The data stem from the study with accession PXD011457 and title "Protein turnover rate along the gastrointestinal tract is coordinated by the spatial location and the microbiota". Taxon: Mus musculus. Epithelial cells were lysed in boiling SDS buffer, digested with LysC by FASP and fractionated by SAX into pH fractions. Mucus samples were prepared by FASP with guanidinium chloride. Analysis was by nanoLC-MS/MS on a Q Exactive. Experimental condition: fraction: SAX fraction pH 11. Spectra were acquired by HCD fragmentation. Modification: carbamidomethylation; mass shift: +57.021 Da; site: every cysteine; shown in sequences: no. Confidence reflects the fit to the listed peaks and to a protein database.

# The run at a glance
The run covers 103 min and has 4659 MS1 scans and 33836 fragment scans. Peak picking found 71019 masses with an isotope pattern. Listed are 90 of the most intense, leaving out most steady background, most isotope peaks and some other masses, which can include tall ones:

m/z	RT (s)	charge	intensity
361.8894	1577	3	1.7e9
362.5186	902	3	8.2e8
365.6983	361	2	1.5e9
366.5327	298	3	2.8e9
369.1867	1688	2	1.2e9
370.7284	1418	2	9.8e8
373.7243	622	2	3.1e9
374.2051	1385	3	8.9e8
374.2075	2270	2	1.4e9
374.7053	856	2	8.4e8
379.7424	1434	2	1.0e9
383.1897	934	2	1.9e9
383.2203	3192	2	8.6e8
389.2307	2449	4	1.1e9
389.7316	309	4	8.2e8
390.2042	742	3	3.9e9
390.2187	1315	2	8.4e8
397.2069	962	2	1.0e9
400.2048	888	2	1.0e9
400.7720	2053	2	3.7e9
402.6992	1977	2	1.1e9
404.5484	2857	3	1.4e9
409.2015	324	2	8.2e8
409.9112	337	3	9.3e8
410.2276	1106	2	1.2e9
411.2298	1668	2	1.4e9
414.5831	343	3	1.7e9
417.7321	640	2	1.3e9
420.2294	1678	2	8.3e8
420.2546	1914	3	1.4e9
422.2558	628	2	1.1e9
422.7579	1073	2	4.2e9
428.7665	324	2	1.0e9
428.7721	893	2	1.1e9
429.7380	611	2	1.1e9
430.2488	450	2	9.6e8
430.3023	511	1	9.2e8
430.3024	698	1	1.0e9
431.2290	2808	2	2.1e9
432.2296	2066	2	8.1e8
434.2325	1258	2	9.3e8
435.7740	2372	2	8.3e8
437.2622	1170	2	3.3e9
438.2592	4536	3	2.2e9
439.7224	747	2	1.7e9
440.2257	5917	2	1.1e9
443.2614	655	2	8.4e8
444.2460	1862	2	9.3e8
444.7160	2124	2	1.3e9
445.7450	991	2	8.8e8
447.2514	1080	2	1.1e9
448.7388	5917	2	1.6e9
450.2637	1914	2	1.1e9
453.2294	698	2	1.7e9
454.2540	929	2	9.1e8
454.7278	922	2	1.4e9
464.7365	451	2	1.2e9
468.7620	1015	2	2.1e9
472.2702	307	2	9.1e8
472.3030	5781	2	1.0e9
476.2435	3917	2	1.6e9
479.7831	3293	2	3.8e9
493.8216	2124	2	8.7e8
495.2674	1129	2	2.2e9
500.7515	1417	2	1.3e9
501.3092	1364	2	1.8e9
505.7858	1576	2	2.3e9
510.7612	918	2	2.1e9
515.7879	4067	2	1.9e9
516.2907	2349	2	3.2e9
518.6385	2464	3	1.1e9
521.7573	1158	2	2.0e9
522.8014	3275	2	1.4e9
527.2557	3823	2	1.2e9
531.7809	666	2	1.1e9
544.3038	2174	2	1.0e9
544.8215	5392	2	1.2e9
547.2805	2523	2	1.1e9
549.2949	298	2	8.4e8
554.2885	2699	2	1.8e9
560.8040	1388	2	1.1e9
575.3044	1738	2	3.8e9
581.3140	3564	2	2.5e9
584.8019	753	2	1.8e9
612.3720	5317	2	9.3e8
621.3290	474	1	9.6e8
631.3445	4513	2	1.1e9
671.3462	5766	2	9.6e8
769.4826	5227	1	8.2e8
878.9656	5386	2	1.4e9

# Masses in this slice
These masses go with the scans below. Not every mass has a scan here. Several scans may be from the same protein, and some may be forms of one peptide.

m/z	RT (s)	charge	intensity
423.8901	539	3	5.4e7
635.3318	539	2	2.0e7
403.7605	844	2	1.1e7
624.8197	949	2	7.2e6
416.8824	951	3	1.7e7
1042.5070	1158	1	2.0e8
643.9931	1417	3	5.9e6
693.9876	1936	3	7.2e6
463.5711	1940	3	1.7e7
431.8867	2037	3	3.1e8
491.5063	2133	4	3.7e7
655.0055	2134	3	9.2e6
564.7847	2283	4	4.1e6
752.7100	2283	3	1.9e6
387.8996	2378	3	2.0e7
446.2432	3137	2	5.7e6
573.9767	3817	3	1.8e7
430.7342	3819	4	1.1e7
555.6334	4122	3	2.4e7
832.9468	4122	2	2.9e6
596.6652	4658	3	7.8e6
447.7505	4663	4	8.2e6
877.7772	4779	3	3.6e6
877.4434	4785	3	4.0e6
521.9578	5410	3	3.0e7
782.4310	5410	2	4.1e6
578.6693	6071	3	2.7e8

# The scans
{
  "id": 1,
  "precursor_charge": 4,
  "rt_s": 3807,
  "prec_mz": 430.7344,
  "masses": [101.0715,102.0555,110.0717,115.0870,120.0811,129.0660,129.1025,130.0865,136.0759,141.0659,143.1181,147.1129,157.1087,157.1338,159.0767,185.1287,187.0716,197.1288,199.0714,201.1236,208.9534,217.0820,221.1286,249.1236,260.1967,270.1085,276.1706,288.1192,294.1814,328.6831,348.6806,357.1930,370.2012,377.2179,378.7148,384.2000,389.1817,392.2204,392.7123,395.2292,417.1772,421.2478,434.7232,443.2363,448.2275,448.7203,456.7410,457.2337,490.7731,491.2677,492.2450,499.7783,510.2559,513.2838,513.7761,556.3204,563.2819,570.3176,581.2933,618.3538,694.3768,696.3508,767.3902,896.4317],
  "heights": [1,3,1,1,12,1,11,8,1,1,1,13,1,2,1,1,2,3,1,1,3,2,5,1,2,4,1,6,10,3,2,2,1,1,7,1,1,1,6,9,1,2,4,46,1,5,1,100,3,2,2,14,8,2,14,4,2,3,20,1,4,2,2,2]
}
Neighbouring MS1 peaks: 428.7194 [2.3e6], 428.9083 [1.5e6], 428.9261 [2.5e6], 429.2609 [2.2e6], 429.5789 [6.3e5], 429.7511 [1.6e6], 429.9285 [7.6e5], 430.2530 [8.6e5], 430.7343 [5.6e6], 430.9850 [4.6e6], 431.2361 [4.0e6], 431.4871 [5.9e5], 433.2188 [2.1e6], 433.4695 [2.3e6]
Explained peaks: 147.1129 -> y(1), 294.1814 -> y(2), 395.2292 -> y(3), 510.2559 -> y(4), 581.2933 -> y(5), 694.3768 -> y(6), 328.6831 -> b(5)++, 357.1930 -> b(6)++, 392.7123 -> b(7)++, 457.2337 -> b(8)++, 513.7761 -> b(9)++, 570.3176 -> b(10)++, 129.1025 -> y(1)-H2O, 130.0865 -> y(1)-NH3, 276.1706 -> y(2)-H2O, 377.2179 -> y(3)-H2O, 492.2450 -> y(4)-H2O, 563.2819 -> y(5)-H2O, 696.3508 -> b(6)-NH3, 348.6806 -> b(6)-NH3++, 767.3902 -> b(7)-NH3, 384.2000 -> b(7)-NH3++, 896.4317 -> b(8)-NH3, 448.2275 -> b(8)-H2O++, 448.7203 -> b(8)-NH3++, 129.0660 -> int GA, 157.1338 -> int LA-CO, 159.0767 -> int AD-CO, 185.1287 -> int LA, 187.0716 -> int AD, 199.0714 -> int DT-H2O, 217.0820 -> int DT, 221.1286 -> int TF-CO, 249.1236 -> int TF, 270.1085 -> int ADT-H2O, 288.1192 -> int ADT, 101.0715 -> imm(Q), 102.0555 -> imm(E), 120.0811 -> imm(F)
Best hit: RTNQRGAEILADTFK
How sure: very high, 99%
From: N(G),N(G)-dimethylarginine dimethylaminohydrolase 1 (Ddah1, Q9CWS0)

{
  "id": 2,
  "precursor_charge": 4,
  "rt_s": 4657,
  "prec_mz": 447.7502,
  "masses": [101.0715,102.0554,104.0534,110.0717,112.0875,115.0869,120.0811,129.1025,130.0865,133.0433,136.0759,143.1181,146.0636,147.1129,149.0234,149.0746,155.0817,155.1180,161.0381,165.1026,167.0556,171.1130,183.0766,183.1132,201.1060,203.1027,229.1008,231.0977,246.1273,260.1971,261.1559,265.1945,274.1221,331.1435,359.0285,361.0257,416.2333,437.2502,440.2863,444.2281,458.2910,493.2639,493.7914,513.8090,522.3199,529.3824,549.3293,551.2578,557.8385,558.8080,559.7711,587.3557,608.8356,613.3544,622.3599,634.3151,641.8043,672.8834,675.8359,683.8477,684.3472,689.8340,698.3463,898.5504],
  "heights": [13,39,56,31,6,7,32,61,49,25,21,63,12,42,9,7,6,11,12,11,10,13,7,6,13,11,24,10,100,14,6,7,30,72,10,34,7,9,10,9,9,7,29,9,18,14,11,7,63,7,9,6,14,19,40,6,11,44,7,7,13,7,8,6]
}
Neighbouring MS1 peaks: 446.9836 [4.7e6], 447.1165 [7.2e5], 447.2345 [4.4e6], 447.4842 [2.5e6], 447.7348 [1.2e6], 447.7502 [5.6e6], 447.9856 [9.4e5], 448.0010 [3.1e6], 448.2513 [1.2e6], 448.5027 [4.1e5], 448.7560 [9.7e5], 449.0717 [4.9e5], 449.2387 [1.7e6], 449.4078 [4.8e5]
Explained peaks: 147.1129 -> y(1), 260.1971 -> y(2), 529.3824 -> y(4), 265.1945 -> y(4)++, 458.2910 -> y(7)++, 522.3199 -> y(8)++, 557.8385 -> y(9)++, 622.3599 -> y(10)++, 672.8834 -> y(11)++, 274.1221 -> b(2), 331.1435 -> b(3), 444.2281 -> b(4), 129.1025 -> y(1)-H2O, 130.0865 -> y(1)-NH3, 898.5504 -> y(7)-NH3, 513.8090 -> y(8)-NH3++, 549.3293 -> y(9)-NH3++, 613.3544 -> y(10)-H2O++, 133.0433 -> a(1), 246.1273 -> a(2), 416.2333 -> a(4), 143.1181 -> int LG-CO, 171.1130 -> int LG, 203.1027 -> int TE-CO, 231.0977 -> int TE, 101.0715 -> imm(Q), 102.0554 -> imm(E), 112.0875 -> imm(R-NH3)
Best hit: CLGLTEAQTRELRLK
How sure: very high, 99%
From: Carbamoyl-phosphate synthase [ammonia], mitochondrial (Cps1, Q8C196)

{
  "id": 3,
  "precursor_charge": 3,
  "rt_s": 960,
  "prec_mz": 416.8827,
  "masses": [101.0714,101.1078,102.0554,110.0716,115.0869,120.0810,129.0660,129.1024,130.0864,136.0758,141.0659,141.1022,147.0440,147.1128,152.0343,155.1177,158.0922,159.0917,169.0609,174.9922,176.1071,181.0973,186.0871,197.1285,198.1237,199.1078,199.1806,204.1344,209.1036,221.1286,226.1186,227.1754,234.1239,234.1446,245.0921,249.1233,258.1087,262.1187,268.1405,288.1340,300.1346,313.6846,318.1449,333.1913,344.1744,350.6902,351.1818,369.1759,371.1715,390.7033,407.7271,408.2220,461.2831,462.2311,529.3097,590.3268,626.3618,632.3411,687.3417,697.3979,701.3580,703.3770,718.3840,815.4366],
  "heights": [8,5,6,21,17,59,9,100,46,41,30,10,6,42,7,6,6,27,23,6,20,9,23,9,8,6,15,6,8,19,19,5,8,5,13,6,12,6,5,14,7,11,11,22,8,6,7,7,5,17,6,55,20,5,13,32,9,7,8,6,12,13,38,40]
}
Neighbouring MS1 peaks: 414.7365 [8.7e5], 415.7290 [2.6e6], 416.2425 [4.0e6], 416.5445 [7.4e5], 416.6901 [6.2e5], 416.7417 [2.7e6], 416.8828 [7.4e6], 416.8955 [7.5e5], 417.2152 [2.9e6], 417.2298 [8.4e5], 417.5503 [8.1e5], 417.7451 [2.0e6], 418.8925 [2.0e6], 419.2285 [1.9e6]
Explained peaks: 147.1128 -> y(1), 204.1344 -> y(2), 461.2831 -> y(4), 590.3268 -> y(5), 718.3840 -> y(6), 815.4366 -> y(7), 408.2220 -> y(7)++, 186.0871 -> b(2), 129.1024 -> y(1)-H2O, 130.0864 -> y(1)-NH3, 701.3580 -> y(6)-NH3, 350.6902 -> y(6)-H2O++, 351.1818 -> y(6)-NH3++, 169.0609 -> b(2)-NH3, 158.0922 -> a(2), 101.0714 -> imm(Q), 101.1078 -> imm(K), 102.0554 -> imm(E), 120.0810 -> imm(F)
Best hit: ANFTPQETRGK
How sure: very high, 99%
From: Breast carcinoma-amplified sequence 1 homolog (Bcas1, Q80YN3)

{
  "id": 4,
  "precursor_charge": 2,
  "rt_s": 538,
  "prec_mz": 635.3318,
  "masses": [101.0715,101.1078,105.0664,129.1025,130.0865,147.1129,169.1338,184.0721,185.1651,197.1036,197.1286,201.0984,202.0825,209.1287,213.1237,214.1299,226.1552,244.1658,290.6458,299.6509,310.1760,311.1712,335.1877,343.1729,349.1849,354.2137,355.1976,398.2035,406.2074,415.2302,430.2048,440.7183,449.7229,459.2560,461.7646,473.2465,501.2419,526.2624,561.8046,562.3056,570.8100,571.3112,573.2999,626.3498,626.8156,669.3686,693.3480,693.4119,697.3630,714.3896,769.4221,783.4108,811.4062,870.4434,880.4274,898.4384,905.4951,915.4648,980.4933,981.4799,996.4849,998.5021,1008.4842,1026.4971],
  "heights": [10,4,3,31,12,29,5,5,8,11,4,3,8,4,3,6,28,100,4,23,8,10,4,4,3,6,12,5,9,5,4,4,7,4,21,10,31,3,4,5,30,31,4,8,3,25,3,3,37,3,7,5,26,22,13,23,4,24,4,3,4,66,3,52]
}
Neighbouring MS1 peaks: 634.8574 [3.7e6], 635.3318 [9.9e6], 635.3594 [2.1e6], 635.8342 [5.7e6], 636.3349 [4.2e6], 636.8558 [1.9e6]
Explained peaks: 147.1129 -> y(1), 244.1658 -> y(2), 459.2560 -> y(4), 573.2999 -> y(5), 769.4221 -> y(7), 214.1299 -> b(2), 343.1729 -> b(3), 430.2048 -> b(4), 501.2419 -> b(5), 299.6509 -> b(6)++, 697.3630 -> b(7), 349.1849 -> b(7)++, 811.4062 -> b(8), 406.2074 -> b(8)++, 898.4384 -> b(9), 449.7229 -> b(9)++, 1026.4971 -> b(10), 129.1025 -> y(1)-H2O, 130.0865 -> y(1)-NH3, 226.1552 -> y(2)-H2O, 354.2137 -> y(3)-H2O, 355.1976 -> y(3)-NH3, 197.1036 -> b(2)-NH3, 290.6458 -> b(6)-H2O++, 880.4274 -> b(9)-H2O, 440.7183 -> b(9)-H2O++, 1008.4842 -> b(10)-H2O, 473.2465 -> a(5), 669.3686 -> a(7), 783.4108 -> a(8), 870.4434 -> a(9), 998.5021 -> a(10), 626.8156 -> prec-NH3++, 169.1338 -> int PV-CO, 184.0721 -> int NS-H2O, 197.1286 -> int PV, 202.0825 -> int NS, 311.1712 -> int PVN, 398.2035 -> int PVNS, 526.2624 -> int PVNSQ, 101.0715 -> imm(Q), 101.1078 -> imm(K)
Best hit: GRESAPVNSQPK
How sure: very high, 99%
From: Breast carcinoma-amplified sequence 1 homolog (Bcas1, Q80YN3)

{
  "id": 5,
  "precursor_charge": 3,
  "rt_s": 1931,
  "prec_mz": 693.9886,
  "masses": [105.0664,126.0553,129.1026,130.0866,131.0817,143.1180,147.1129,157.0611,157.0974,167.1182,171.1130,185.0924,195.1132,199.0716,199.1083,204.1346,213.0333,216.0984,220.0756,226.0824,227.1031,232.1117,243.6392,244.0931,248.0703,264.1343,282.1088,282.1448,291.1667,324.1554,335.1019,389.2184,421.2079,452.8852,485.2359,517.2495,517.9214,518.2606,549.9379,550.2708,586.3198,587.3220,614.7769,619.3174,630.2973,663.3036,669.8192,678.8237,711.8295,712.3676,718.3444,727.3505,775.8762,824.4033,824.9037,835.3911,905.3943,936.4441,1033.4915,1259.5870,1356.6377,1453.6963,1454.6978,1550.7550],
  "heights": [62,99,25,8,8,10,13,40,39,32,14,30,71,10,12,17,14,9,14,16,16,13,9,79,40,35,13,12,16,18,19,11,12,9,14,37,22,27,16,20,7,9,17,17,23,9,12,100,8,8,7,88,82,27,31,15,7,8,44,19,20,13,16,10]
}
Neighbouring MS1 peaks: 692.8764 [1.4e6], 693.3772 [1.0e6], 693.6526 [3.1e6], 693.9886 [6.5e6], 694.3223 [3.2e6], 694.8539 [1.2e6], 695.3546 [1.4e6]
Explained peaks: 147.1129 -> y(1), 204.1346 -> y(2), 291.1667 -> y(3), 619.3174 -> y(6), 835.3911 -> y(8), 936.4441 -> y(9), 1033.4915 -> y(10), 517.2495 -> y(10)++, 1259.5870 -> y(12), 630.2973 -> y(12)++, 1356.6377 -> y(13), 678.8237 -> y(13)++, 1453.6963 -> y(14), 727.3505 -> y(14)++, 1550.7550 -> y(15), 775.8762 -> y(15)++, 824.4033 -> y(16)++, 248.0703 -> b(2), 335.1019 -> b(3), 129.1026 -> y(1)-H2O, 130.0866 -> y(1)-NH3, 669.8192 -> y(13)-H2O++, 718.3444 -> y(14)-H2O++, 220.0756 -> a(2), 157.0974 -> int SP-CO, 167.1182 -> int PP-CO, 171.1130 -> int PT-CO, 185.0924 -> int SP, 195.1132 -> int PP, 199.1083 -> int PT, 227.1031 -> int PE, 264.1343 -> int SPP-H2O, 282.1448 -> int SPP, 324.1554 -> int PPE, 389.2184 -> int PPPP, 421.2079 -> int PPPE, 518.2606 -> int PPPPE, 824.9037 -> y(16)++ isotope, 1454.6978 -> y(14) isotope
Best hit: SCSPPPPPPEPTSEGRDSGK with an M+1 precursor
How sure: very high, 99%
From: Breast carcinoma-amplified sequence 1 homolog (Bcas1, Q80YN3)

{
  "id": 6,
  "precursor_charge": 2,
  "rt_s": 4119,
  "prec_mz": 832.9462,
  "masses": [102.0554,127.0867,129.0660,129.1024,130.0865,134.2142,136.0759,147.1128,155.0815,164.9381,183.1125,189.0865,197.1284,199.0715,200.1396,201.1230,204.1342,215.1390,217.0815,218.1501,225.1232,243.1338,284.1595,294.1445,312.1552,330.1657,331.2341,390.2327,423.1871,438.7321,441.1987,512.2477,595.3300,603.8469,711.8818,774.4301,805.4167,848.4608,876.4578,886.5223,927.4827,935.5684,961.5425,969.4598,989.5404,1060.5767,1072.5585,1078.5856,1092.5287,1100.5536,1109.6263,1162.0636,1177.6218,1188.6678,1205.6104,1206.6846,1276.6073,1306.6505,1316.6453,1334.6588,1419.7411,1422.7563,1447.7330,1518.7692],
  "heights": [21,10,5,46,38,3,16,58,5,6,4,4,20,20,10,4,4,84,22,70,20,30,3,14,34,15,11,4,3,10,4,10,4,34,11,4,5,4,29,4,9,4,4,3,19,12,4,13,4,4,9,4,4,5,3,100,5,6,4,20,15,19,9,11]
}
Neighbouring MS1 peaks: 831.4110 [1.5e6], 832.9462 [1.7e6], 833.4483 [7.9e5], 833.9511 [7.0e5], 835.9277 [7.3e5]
Explained peaks: 147.1128 -> y(1), 218.1501 -> y(2), 331.2341 -> y(3), 935.5684 -> y(8), 1109.6263 -> y(10), 1206.6846 -> y(11), 603.8469 -> y(11)++, 1422.7563 -> y(13), 711.8818 -> y(13)++, 243.1338 -> b(2), 330.1657 -> b(3), 1100.5536 -> b(10), 1334.6588 -> b(12), 1447.7330 -> b(13), 1518.7692 -> b(14), 129.1024 -> y(1)-H2O, 130.0865 -> y(1)-NH3, 200.1396 -> y(2)-H2O, 201.1230 -> y(2)-NH3, 1188.6678 -> y(11)-H2O, 595.3300 -> y(11)-NH3++, 225.1232 -> b(2)-H2O, 312.1552 -> b(3)-H2O, 441.1987 -> b(4)-H2O, 969.4598 -> b(9)-H2O, 1316.6453 -> b(12)-H2O, 102.0554 -> a(1), 215.1390 -> a(2), 1072.5585 -> a(10), 1419.7411 -> a(13), 189.0865 -> int ST, 199.0715 -> int SE-H2O, 217.0815 -> int SE, 136.0759 -> imm(Y)
Best hit: ELSEPSSTRIYAIAK
How sure: very high, 99%
From: Carbamoyl-phosphate synthase [ammonia], mitochondrial (Cps1, Q8C196)

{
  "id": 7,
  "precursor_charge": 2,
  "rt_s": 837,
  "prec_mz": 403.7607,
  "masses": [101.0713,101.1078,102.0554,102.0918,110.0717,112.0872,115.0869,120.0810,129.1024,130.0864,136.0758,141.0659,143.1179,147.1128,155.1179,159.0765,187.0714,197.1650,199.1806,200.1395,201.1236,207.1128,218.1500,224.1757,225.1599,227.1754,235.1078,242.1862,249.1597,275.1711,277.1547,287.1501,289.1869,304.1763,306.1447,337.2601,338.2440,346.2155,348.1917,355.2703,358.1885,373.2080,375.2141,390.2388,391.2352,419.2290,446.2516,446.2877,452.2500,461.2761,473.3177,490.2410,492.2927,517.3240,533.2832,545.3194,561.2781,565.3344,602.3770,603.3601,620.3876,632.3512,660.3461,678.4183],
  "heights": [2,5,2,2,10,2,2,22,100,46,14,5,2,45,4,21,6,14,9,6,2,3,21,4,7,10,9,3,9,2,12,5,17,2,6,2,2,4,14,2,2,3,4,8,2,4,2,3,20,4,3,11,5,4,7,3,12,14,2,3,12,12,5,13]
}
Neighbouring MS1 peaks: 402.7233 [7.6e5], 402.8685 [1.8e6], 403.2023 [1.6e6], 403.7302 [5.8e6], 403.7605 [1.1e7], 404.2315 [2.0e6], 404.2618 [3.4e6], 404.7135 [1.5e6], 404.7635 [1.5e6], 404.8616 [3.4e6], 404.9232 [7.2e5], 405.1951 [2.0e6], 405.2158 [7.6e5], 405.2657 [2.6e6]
Explained peaks: 147.1128 -> y(1), 218.1500 -> y(2), 289.1869 -> y(3), 452.2500 -> y(4), 565.3344 -> y(5), 678.4183 -> y(6), 242.1862 -> b(2), 355.2703 -> b(3), 129.1024 -> y(1)-H2O, 130.0864 -> y(1)-NH3, 200.1395 -> y(2)-H2O, 201.1236 -> y(2)-NH3, 224.1757 -> b(2)-H2O, 225.1599 -> b(2)-NH3, 337.2601 -> b(3)-H2O, 338.2440 -> b(3)-NH3, 101.1078 -> a(1), 306.1447 -> int YAA, 348.1917 -> int IYA, 390.2388 -> int LIY, 419.2290 -> int IYAA, 461.2761 -> int LIYA, 136.0758 -> imm(Y)
Best hit: KLIYAAK
How sure: very high, 99%
From: Melanoma inhibitory activity protein 2 (Mia2, Q91ZV0)
Apparently also in the isolation window: DAFRAVK, 2+, precursor 403.73. Ions: 187.0714 -> b(2), 473.3177 -> y(4), 490.2410 -> b(4), 561.2781 -> b(5), 620.3876 -> y(5), 660.3461 -> b(6)

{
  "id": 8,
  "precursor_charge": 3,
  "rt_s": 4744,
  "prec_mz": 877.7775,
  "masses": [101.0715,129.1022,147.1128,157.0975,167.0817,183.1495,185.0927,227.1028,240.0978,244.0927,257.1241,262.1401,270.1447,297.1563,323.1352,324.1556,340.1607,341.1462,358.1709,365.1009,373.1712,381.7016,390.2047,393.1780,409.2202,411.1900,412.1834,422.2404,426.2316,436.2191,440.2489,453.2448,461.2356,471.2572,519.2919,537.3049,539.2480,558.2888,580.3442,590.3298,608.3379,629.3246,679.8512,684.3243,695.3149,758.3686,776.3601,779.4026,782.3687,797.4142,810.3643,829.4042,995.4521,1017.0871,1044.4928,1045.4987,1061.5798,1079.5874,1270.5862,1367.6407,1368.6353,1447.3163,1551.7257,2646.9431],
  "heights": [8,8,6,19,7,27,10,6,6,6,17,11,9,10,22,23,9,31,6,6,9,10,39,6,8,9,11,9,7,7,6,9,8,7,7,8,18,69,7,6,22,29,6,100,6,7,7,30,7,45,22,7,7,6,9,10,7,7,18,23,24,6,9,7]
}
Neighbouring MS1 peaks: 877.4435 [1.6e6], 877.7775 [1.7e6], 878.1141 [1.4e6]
Explained peaks: 147.1128 -> y(1), 262.1401 -> y(2), 461.2356 -> y(4), 558.2888 -> y(5), 629.3246 -> y(6), 758.3686 -> y(7), 829.4042 -> y(8), 1044.4928 -> y(10), 1270.5862 -> y(12), 1367.6407 -> y(13), 684.3243 -> y(13)++, 1551.7257 -> y(15), 776.3601 -> y(15)++, 257.1241 -> b(2), 358.1709 -> b(3), 471.2572 -> b(4), 797.4142 -> b(8), 129.1022 -> y(1)-H2O, 373.1712 -> y(3)-NH3, 240.0978 -> b(2)-NH3, 340.1607 -> b(3)-H2O, 341.1462 -> b(3)-NH3, 453.2448 -> b(4)-H2O, 779.4026 -> b(8)-H2O, 101.0715 -> a(1), 157.0975 -> int PS-CO, 167.0817 -> int PS-H2O, 185.0927 -> int PS, 227.1028 -> int PE, 244.0927 -> int QD, 270.1447 -> int PAT, 297.1563 -> int PAQ, 324.1556 -> int PPE, 411.1900 -> int SPPE, 412.1834 -> int PAQD, 440.2489 -> int QTLP, 537.3049 -> int PATGPL, 539.2480 -> int PPESQ, 1045.4987 -> y(10) isotope, 1368.6353 -> y(13) isotope
Best hit: QQTLPATGPLAPSPPESQAEAPAQDK with an M+2 precursor
How sure: very high, 99%
From: Breast carcinoma-amplified sequence 1 homolog (Bcas1, Q80YN3)

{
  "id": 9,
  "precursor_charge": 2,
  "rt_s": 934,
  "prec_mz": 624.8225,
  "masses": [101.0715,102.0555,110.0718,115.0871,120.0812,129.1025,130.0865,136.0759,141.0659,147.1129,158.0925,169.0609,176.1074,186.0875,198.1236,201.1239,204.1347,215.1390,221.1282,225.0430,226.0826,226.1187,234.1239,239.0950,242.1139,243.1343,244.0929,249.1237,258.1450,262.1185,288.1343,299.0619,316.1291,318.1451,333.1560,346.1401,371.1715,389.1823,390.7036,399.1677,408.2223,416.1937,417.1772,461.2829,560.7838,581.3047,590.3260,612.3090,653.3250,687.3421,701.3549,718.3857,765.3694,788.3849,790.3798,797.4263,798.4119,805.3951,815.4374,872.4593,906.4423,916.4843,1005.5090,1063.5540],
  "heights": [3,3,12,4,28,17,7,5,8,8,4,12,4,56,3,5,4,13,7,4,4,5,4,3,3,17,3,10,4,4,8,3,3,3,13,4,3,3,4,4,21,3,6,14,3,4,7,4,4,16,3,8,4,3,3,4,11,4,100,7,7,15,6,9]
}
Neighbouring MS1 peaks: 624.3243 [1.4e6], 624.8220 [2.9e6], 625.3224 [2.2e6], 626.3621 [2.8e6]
The same neutral mass as scan 3, at another charge and at about the same time. Shared peaks include scan 3's b(2), y(1), y(2), y(4), y(5), y(6), y(7) and y(7)++.
Explained peaks: 147.1129 -> y(1), 204.1347 -> y(2), 461.2829 -> y(4), 590.3260 -> y(5), 718.3857 -> y(6), 815.4374 -> y(7), 408.2223 -> y(7)++, 916.4843 -> y(8), 1063.5540 -> y(9), 186.0875 -> b(2), 333.1560 -> b(3), 129.1025 -> y(1)-H2O, 130.0865 -> y(1)-NH3, 701.3549 -> y(6)-NH3, 797.4263 -> y(7)-H2O, 798.4119 -> y(7)-NH3, 169.0609 -> b(2)-NH3, 316.1291 -> b(3)-NH3, 416.1937 -> b(4)-H2O, 417.1772 -> b(4)-NH3, 158.0925 -> a(2), 198.1236 -> int PQ-CO, 221.1282 -> int FT-CO, 226.1187 -> int PQ, 234.1239 -> int NF-CO, 249.1237 -> int FT, 262.1185 -> int NF, 612.3090 -> int PQETR, 101.0715 -> imm(Q), 102.0555 -> imm(E), 120.0812 -> imm(F)
Best hit: ANFTPQETRGK
How sure: very high, 99%
From: Breast carcinoma-amplified sequence 1 homolog (Bcas1, Q80YN3)

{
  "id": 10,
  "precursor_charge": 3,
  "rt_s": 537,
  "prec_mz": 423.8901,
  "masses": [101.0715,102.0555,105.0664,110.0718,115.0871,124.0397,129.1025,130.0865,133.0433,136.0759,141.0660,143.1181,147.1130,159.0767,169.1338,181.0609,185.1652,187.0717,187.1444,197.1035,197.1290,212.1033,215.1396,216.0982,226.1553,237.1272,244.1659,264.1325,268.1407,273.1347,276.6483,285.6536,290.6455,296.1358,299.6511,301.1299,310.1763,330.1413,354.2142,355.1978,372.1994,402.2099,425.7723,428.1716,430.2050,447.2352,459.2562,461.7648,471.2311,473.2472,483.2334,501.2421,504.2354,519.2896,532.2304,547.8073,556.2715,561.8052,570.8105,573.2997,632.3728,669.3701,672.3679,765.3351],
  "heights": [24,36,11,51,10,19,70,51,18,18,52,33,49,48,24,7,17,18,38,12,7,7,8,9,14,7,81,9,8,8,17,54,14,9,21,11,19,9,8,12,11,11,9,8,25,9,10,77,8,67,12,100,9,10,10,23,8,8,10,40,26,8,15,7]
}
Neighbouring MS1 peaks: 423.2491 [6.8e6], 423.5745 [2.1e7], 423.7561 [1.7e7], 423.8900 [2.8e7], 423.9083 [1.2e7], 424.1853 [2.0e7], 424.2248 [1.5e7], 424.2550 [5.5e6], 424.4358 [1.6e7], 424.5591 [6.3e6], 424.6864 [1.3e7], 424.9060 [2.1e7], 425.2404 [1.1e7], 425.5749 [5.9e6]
The same neutral mass as scan 4, in a different charge state and at about the same time. The peaks in common include that scan's b(4), b(5), b(6)++, y(1), y(2), y(4) and y(5).
Explained peaks: 147.1130 -> y(1), 244.1659 -> y(2), 459.2562 -> y(4), 573.2997 -> y(5), 672.3679 -> y(6), 430.2050 -> b(4), 501.2421 -> b(5), 299.6511 -> b(6)++, 129.1025 -> y(1)-H2O, 130.0865 -> y(1)-NH3, 226.1553 -> y(2)-H2O, 354.2142 -> y(3)-H2O, 355.1978 -> y(3)-NH3, 556.2715 -> y(5)-NH3, 197.1035 -> b(2)-NH3, 483.2334 -> b(5)-H2O, 290.6455 -> b(6)-H2O++, 402.2099 -> a(4), 473.2472 -> a(5), 330.1413 -> int NSQ, 101.0715 -> imm(Q), 102.0555 -> imm(E)
Best hit: GRESAPVNSQPK
How sure: very high, 99%
From: Breast carcinoma-amplified sequence 1 homolog (Bcas1, Q80YN3)

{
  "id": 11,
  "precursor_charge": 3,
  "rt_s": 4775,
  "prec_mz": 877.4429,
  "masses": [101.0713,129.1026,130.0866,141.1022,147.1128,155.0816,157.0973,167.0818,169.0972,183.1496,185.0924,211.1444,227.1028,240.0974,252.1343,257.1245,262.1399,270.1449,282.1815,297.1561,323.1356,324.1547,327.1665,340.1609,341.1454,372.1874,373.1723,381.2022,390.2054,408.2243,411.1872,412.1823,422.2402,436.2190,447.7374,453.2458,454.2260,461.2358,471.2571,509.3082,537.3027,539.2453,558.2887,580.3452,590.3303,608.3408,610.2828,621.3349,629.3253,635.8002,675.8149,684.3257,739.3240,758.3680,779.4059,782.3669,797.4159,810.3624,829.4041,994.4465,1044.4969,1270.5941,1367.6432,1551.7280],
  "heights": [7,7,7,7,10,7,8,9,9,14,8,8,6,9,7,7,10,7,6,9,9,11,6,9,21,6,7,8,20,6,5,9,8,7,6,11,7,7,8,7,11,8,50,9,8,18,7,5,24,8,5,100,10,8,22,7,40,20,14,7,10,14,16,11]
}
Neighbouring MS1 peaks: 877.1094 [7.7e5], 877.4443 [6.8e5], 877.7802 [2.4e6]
Explained peaks: 147.1128 -> y(1), 262.1399 -> y(2), 461.2358 -> y(4), 558.2887 -> y(5), 629.3253 -> y(6), 758.3680 -> y(7), 829.4041 -> y(8), 1044.4969 -> y(10), 1270.5941 -> y(12), 635.8002 -> y(12)++, 1367.6432 -> y(13), 684.3257 -> y(13)++, 1551.7280 -> y(15), 257.1245 -> b(2), 471.2571 -> b(4), 797.4159 -> b(8), 129.1026 -> y(1)-H2O, 130.0866 -> y(1)-NH3, 372.1874 -> y(3)-H2O, 373.1723 -> y(3)-NH3, 675.8149 -> y(13)-NH3++, 240.0974 -> b(2)-NH3, 340.1609 -> b(3)-H2O, 341.1454 -> b(3)-NH3, 453.2458 -> b(4)-H2O, 454.2260 -> b(4)-NH3, 621.3349 -> b(6)-H2O, 779.4059 -> b(8)-H2O, 101.0713 -> a(1), 141.1022 -> int PA-CO, 155.0816 -> int GP, 157.0973 -> int PS-CO, 167.0818 -> int PS-H2O, 169.0972 -> int PA, 183.1496 -> int LP-CO, 185.0924 -> int PS, 211.1444 -> int LP, 227.1028 -> int PE, 252.1343 -> int PAT-H2O, 270.1449 -> int PAT, 282.1815 -> int LPA, 297.1561 -> int PAQ, 324.1547 -> int PPE, 327.1665 -> int PATG, 411.1872 -> int SPPE, 412.1823 -> int PAQD, 537.3027 -> int PATGPL, 539.2453 -> int PPESQ, 610.2828 -> int PPESQA
Best hit: QQTLPATGPLAPSPPESQAEAPAQDK with an M+1 precursor
How sure: very high, 99%
From: Breast carcinoma-amplified sequence 1 homolog (Bcas1, Q80YN3)

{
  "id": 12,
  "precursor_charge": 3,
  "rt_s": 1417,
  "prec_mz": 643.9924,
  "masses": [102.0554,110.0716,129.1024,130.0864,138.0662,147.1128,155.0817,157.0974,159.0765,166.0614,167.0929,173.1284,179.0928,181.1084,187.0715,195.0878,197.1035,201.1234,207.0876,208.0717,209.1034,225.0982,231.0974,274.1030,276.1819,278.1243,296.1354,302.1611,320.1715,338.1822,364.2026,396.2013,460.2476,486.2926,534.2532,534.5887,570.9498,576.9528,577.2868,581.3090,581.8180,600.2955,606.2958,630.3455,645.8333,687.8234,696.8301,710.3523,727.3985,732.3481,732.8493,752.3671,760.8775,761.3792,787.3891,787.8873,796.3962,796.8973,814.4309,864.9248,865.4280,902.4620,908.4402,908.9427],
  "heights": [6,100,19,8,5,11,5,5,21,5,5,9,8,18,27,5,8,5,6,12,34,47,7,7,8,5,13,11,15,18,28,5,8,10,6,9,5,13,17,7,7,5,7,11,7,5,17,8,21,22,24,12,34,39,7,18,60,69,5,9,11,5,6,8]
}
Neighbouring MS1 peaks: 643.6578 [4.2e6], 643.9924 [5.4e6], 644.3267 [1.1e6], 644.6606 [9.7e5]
Explained peaks: 147.1128 -> y(1), 460.2476 -> y(7)++, 581.3090 -> y(9)++, 645.8333 -> y(10)++, 710.3523 -> y(11)++, 760.8775 -> y(12)++, 796.3962 -> y(13)++, 864.9248 -> y(14)++, 576.9528 -> y(14)+++, 908.4402 -> y(15)++, 201.1234 -> b(2), 338.1822 -> b(3), 129.1024 -> y(1)-H2O, 130.0864 -> y(1)-NH3, 902.4620 -> y(7)-NH3, 752.3671 -> y(12)-NH3++, 787.3891 -> y(13)-H2O++, 787.8873 -> y(13)-NH3++, 320.1715 -> b(3)-H2O, 173.1284 -> a(2), 278.1243 -> int SHA-H2O, 296.1354 -> int SHA, 102.0554 -> imm(E), 110.0716 -> imm(H), 577.2868 -> y(14)+++ isotope, 761.3792 -> y(12)++ isotope, 796.8973 -> y(13)++ isotope, 865.4280 -> y(14)++ isotope, 908.9427 -> y(15)++ isotope
Best hit: ISHATEELETCRQRAK with an M+1 precursor
How sure: very high, 99%
From: Melanoma inhibitory activity protein 2 (Mia2, Q91ZV0)

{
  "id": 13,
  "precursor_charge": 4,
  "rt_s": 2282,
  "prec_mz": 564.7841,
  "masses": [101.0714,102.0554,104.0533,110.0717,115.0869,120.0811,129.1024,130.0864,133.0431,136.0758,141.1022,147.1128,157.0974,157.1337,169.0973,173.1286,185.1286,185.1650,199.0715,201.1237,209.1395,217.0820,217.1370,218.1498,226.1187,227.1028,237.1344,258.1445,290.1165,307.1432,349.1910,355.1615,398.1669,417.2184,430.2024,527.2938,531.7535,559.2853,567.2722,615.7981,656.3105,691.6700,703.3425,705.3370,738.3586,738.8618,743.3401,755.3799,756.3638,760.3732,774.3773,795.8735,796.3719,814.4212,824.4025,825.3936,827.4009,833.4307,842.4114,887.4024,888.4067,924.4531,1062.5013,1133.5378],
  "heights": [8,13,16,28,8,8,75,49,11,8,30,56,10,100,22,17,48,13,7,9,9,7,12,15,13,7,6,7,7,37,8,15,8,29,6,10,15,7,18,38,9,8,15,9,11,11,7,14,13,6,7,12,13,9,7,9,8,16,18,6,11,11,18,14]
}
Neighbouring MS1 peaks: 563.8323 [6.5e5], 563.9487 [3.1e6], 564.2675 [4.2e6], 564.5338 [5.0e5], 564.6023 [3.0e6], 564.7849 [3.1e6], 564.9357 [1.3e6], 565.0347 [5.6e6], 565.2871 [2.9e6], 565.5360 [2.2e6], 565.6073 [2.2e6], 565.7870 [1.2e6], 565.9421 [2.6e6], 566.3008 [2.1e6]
Explained peaks: 147.1128 -> y(1), 307.1432 -> y(2), 833.4307 -> y(7), 417.2184 -> y(7)++, 1062.5013 -> y(10), 531.7535 -> y(10)++, 1133.5378 -> y(11), 567.2722 -> y(11)++, 615.7981 -> y(12)++, 185.1286 -> b(2), 129.1024 -> y(1)-H2O, 130.0864 -> y(1)-NH3, 290.1165 -> y(2)-NH3, 703.3425 -> b(15)-H2O++, 738.8618 -> b(16)-H2O++, 157.1337 -> a(2), 141.1022 -> int PA-CO, 169.0973 -> int PA, 226.1187 -> int PAG, 398.1669 -> int PAGGD, 101.0714 -> imm(Q), 102.0554 -> imm(E), 133.0431 -> imm(C(cam))
Best hit: ALVARQENGSPAGGDARGLECK
How sure: high, 90%
From: Acyl-CoA:lysophosphatidylglycerol acyltransferase 1 (Lpgat1, Q91YX5)

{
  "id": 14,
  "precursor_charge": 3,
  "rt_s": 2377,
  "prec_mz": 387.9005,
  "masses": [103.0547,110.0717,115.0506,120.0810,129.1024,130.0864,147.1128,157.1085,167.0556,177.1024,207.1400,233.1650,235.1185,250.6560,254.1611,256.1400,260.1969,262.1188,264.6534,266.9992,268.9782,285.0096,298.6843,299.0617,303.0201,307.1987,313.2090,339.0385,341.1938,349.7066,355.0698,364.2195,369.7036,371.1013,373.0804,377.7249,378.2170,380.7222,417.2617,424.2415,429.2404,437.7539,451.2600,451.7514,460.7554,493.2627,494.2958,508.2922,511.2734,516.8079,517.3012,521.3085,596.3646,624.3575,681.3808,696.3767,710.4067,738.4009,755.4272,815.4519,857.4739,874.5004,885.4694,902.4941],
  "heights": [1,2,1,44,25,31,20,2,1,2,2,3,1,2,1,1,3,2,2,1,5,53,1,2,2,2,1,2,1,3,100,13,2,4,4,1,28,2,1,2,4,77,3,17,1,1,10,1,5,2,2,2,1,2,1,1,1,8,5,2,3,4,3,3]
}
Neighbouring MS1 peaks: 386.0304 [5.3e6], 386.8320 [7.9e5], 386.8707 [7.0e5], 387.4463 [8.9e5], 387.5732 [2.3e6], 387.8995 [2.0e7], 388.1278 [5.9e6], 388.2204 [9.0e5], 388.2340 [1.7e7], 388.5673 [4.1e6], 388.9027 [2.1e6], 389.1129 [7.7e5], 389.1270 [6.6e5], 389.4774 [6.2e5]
Explained peaks: 147.1128 -> y(1), 260.1969 -> y(2), 521.3085 -> y(5), 313.2090 -> b(2), 157.1085 -> b(2)++, 264.6534 -> b(4)++, 349.7066 -> b(6)++, 755.4272 -> b(7), 378.2170 -> b(7)++, 902.4941 -> b(8), 451.7514 -> b(8)++, 508.2922 -> b(9)++, 129.1024 -> y(1)-H2O, 130.0864 -> y(1)-NH3, 424.2415 -> b(3)-NH3, 511.2734 -> b(4)-NH3, 256.1400 -> b(4)-NH3++, 624.3575 -> b(5)-NH3, 681.3808 -> b(6)-NH3, 341.1938 -> b(6)-NH3++, 738.4009 -> b(7)-NH3, 369.7036 -> b(7)-NH3++, 885.4694 -> b(8)-NH3, 874.5004 -> a(8), 262.1188 -> int GGF, 120.0810 -> imm(F)
Best hit: RRQSLGGFLK
How sure: very high, 99%
From: Breast carcinoma-amplified sequence 1 homolog (Bcas1, Q80YN3)

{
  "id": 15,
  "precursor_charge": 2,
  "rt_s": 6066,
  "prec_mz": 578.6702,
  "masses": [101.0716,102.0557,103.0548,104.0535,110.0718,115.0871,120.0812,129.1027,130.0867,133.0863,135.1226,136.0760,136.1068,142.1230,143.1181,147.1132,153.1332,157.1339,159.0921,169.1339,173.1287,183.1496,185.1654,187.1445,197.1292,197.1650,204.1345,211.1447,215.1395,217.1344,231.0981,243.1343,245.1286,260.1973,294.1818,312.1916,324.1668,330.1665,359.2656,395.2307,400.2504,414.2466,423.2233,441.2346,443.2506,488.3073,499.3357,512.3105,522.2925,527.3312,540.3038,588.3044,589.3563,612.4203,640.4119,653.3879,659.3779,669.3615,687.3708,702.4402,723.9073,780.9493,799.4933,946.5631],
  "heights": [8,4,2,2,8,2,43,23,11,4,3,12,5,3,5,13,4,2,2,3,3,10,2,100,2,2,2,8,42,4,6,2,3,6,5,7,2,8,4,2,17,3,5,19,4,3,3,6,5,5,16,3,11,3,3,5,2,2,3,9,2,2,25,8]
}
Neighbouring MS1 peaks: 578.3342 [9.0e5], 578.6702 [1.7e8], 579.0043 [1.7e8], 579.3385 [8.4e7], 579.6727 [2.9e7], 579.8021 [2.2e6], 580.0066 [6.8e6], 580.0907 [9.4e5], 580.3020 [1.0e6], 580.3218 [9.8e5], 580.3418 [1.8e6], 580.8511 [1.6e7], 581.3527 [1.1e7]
Explained peaks: -
Best hit: no confident match

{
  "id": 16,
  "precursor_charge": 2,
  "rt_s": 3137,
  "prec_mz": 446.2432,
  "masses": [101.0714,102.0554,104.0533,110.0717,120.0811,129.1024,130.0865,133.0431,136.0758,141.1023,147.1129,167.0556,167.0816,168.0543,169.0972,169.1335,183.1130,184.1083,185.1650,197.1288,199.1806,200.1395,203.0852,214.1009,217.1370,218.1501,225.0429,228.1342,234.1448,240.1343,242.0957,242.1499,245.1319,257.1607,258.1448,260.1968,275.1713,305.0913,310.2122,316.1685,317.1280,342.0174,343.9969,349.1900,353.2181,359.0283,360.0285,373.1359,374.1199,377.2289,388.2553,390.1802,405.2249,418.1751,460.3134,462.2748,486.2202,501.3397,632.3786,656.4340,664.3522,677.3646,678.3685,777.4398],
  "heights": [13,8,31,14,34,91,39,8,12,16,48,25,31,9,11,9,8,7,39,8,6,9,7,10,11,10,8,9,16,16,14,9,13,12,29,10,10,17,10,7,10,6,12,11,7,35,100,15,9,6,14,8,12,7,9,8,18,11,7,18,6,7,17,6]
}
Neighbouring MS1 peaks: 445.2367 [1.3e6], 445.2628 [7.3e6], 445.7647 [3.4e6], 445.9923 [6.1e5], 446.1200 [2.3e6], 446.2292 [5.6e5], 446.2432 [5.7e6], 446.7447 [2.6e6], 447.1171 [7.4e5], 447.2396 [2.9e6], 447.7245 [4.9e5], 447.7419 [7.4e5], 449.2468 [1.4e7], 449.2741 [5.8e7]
Explained peaks: 147.1129 -> y(1), 218.1501 -> y(2), 349.1900 -> y(3), 462.2748 -> y(4), 664.3522 -> y(6), 228.1342 -> b(2), 129.1024 -> y(1)-H2O, 130.0865 -> y(1)-NH3, 200.1395 -> a(2), 104.0533 -> imm(M)
Best hit: INAMLMAK
How sure: high, 90%
Alternative assignments: QMMLLQK [very low, 5%]
Different peptides fit this precursor.
From: KH homology domain-containing protein 4 (Khdc4, Q3TCX3)

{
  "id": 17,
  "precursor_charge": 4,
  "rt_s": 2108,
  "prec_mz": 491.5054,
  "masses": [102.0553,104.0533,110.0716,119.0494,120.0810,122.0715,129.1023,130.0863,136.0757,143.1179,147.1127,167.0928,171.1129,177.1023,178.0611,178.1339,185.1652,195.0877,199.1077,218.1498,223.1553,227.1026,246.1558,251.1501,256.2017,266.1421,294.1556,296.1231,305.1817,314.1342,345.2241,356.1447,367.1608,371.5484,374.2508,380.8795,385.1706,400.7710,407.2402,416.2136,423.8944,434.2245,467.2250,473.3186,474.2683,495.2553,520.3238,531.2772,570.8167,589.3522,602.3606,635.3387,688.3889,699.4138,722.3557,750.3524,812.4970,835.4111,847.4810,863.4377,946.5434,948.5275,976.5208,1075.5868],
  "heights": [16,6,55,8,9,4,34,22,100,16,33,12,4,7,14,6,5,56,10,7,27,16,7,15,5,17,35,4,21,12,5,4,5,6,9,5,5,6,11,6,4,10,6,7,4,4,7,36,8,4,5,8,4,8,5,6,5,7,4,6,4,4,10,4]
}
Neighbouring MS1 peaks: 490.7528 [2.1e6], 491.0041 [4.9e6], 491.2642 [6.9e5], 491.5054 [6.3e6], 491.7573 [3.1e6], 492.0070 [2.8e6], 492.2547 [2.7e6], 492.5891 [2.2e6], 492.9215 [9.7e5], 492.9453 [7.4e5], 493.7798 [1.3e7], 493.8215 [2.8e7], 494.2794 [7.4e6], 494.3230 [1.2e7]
Explained peaks: 147.1127 -> y(1), 218.1498 -> y(2), 305.1817 -> y(3), 434.2245 -> y(4), 531.2772 -> y(5), 266.1421 -> y(5)++, 195.0877 -> b(2), 294.1556 -> b(3), 407.2402 -> b(4), 520.3238 -> b(5), 570.8167 -> b(10)++, 380.8795 -> b(10)+++, 635.3387 -> b(11)++, 423.8944 -> b(11)+++, 129.1023 -> y(1)-H2O, 130.0863 -> y(1)-NH3, 416.2136 -> y(4)-H2O, 167.0928 -> a(2), 171.1129 -> int TP-CO, 199.1077 -> int TP, 223.1553 -> int LH-CO, 227.1026 -> int PE, 251.1501 -> int LH, 296.1231 -> int PES-H2O, 314.1342 -> int PES, 356.1447 -> int PEE, 385.1706 -> int PESA, 102.0553 -> imm(E), 110.0716 -> imm(H), 136.0757 -> imm(Y)
Best hit: GHVLLHRTPEEYPESAK
How sure: very high, 99%
From: N(G),N(G)-dimethylarginine dimethylaminohydrolase 1 (Ddah1, Q9CWS0)

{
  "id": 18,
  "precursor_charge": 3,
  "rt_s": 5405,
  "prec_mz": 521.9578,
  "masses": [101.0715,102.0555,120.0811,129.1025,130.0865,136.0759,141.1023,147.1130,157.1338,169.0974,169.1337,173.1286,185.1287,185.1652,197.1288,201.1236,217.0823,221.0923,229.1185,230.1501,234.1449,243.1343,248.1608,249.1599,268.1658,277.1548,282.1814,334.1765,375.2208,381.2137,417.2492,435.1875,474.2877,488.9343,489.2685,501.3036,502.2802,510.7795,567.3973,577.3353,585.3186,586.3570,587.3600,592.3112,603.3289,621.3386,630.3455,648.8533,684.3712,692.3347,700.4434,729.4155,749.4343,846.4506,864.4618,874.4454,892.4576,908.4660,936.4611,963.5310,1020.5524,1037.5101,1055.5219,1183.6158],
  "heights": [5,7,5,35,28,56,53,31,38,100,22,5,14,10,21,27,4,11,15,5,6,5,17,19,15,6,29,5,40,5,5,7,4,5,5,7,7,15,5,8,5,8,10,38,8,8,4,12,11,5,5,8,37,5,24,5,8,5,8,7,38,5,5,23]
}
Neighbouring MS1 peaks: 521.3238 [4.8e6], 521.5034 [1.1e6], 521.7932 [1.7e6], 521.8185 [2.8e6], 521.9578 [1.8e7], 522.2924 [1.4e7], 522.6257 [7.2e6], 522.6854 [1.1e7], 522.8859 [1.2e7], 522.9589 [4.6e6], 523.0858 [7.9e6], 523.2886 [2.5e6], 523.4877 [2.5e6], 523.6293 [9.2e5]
Explained peaks: 147.1130 -> y(1), 248.1608 -> y(2), 749.4343 -> y(6), 375.2208 -> y(6)++, 864.4618 -> y(7), 963.5310 -> y(8), 1020.5524 -> y(9), 510.7795 -> y(9)++, 1183.6158 -> y(10), 592.3112 -> y(10)++, 648.8533 -> y(11)++, 684.3712 -> y(12)++, 488.9343 -> y(13)+++, 197.1288 -> b(2), 268.1658 -> b(3), 129.1025 -> y(1)-H2O, 130.0865 -> y(1)-NH3, 230.1501 -> y(2)-H2O, 846.4506 -> y(7)-H2O, 169.1337 -> a(2), 141.1023 -> int PA-CO, 157.1338 -> int AI-CO, 169.0974 -> int PA, 185.1287 -> int AI, 217.0823 -> int DT, 221.0923 -> int YG, 249.1599 -> int IY-CO, 277.1548 -> int IY, 282.1814 -> int PAI, 334.1765 -> int IYG, 435.1875 -> int YGVD, 502.2802 -> int TRML, 136.0759 -> imm(Y), 489.2685 -> y(13)+++ isotope
Best hit: VPAIYGVDTRMLTK
How sure: very high, 99%
From: Carbamoyl-phosphate synthase [ammonia], mitochondrial (Cps1, Q8C196)

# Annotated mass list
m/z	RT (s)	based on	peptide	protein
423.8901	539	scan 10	GRESAPVNSQPK	Bcas1
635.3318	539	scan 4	GRESAPVNSQPK	Bcas1
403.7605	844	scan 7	KLIYAAK	Mia2
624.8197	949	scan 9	ANFTPQETRGK	Bcas1
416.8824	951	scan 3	ANFTPQETRGK	Bcas1
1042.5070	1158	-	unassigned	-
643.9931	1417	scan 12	ISHATEELETCRQRAK with an M+1 precursor	Mia2
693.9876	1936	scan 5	SCSPPPPPPEPTSEGRDSGK with an M+1 precursor	Bcas1
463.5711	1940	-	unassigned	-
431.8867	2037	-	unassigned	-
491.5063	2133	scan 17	GHVLLHRTPEEYPESAK	Ddah1
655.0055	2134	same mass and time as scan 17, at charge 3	GHVLLHRTPEEYPESAK	Ddah1
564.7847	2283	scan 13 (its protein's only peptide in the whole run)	ALVARQENGSPAGGDARGLECK	Lpgat1 (rests on one peptide)
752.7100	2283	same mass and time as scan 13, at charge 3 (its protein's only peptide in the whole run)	ALVARQENGSPAGGDARGLECK	Lpgat1 (rests on one peptide)
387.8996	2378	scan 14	RRQSLGGFLK	Bcas1
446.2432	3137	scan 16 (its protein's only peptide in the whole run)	INAMLMAK	Khdc4 (rests on one peptide)
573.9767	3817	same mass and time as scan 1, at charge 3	RTNQRGAEILADTFK	Ddah1
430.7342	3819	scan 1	RTNQRGAEILADTFK	Ddah1
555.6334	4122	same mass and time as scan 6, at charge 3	ELSEPSSTRIYAIAK	Cps1
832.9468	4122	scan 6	ELSEPSSTRIYAIAK	Cps1
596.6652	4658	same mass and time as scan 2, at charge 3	CLGLTEAQTRELRLK	Cps1
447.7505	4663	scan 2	CLGLTEAQTRELRLK	Cps1
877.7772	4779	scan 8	QQTLPATGPLAPSPPESQAEAPAQDK with an M+2 precursor	Bcas1
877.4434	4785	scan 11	QQTLPATGPLAPSPPESQAEAPAQDK with an M+1 precursor	Bcas1
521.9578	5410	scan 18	VPAIYGVDTRMLTK	Cps1
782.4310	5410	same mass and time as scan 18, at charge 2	VPAIYGVDTRMLTK	Cps1
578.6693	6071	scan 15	unassigned	-

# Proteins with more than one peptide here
- Scans 1 and 17: 2 peptides of N(G),N(G)-dimethylarginine dimethylaminohydrolase 1 (Ddah1, Q9CWS0). These scans cover residues 145-159 and 231-247 of its 285 residues.
- Scans 2, 6 and 18: 3 peptides of Carbamoyl-phosphate synthase [ammonia], mitochondrial (Cps1, Q8C196). These scans cover residues 158-171, 842-856 and 920-934 of its 1500 residues.
- Scans 3, 4, 5, 8, 9, 10, 11 and 14: 5 peptides of Breast carcinoma-amplified sequence 1 homolog (Bcas1, Q80YN3). These scans cover residues 164-189, 203-214, 372-382, 388-407 and 598-607 of its 633 residues.
- Scans 7 and 12: 2 peptides of Melanoma inhibitory activity protein 2 (Mia2, Q91ZV0). These scans cover residues 910-916 and 1016-1031 of its 1396 residues.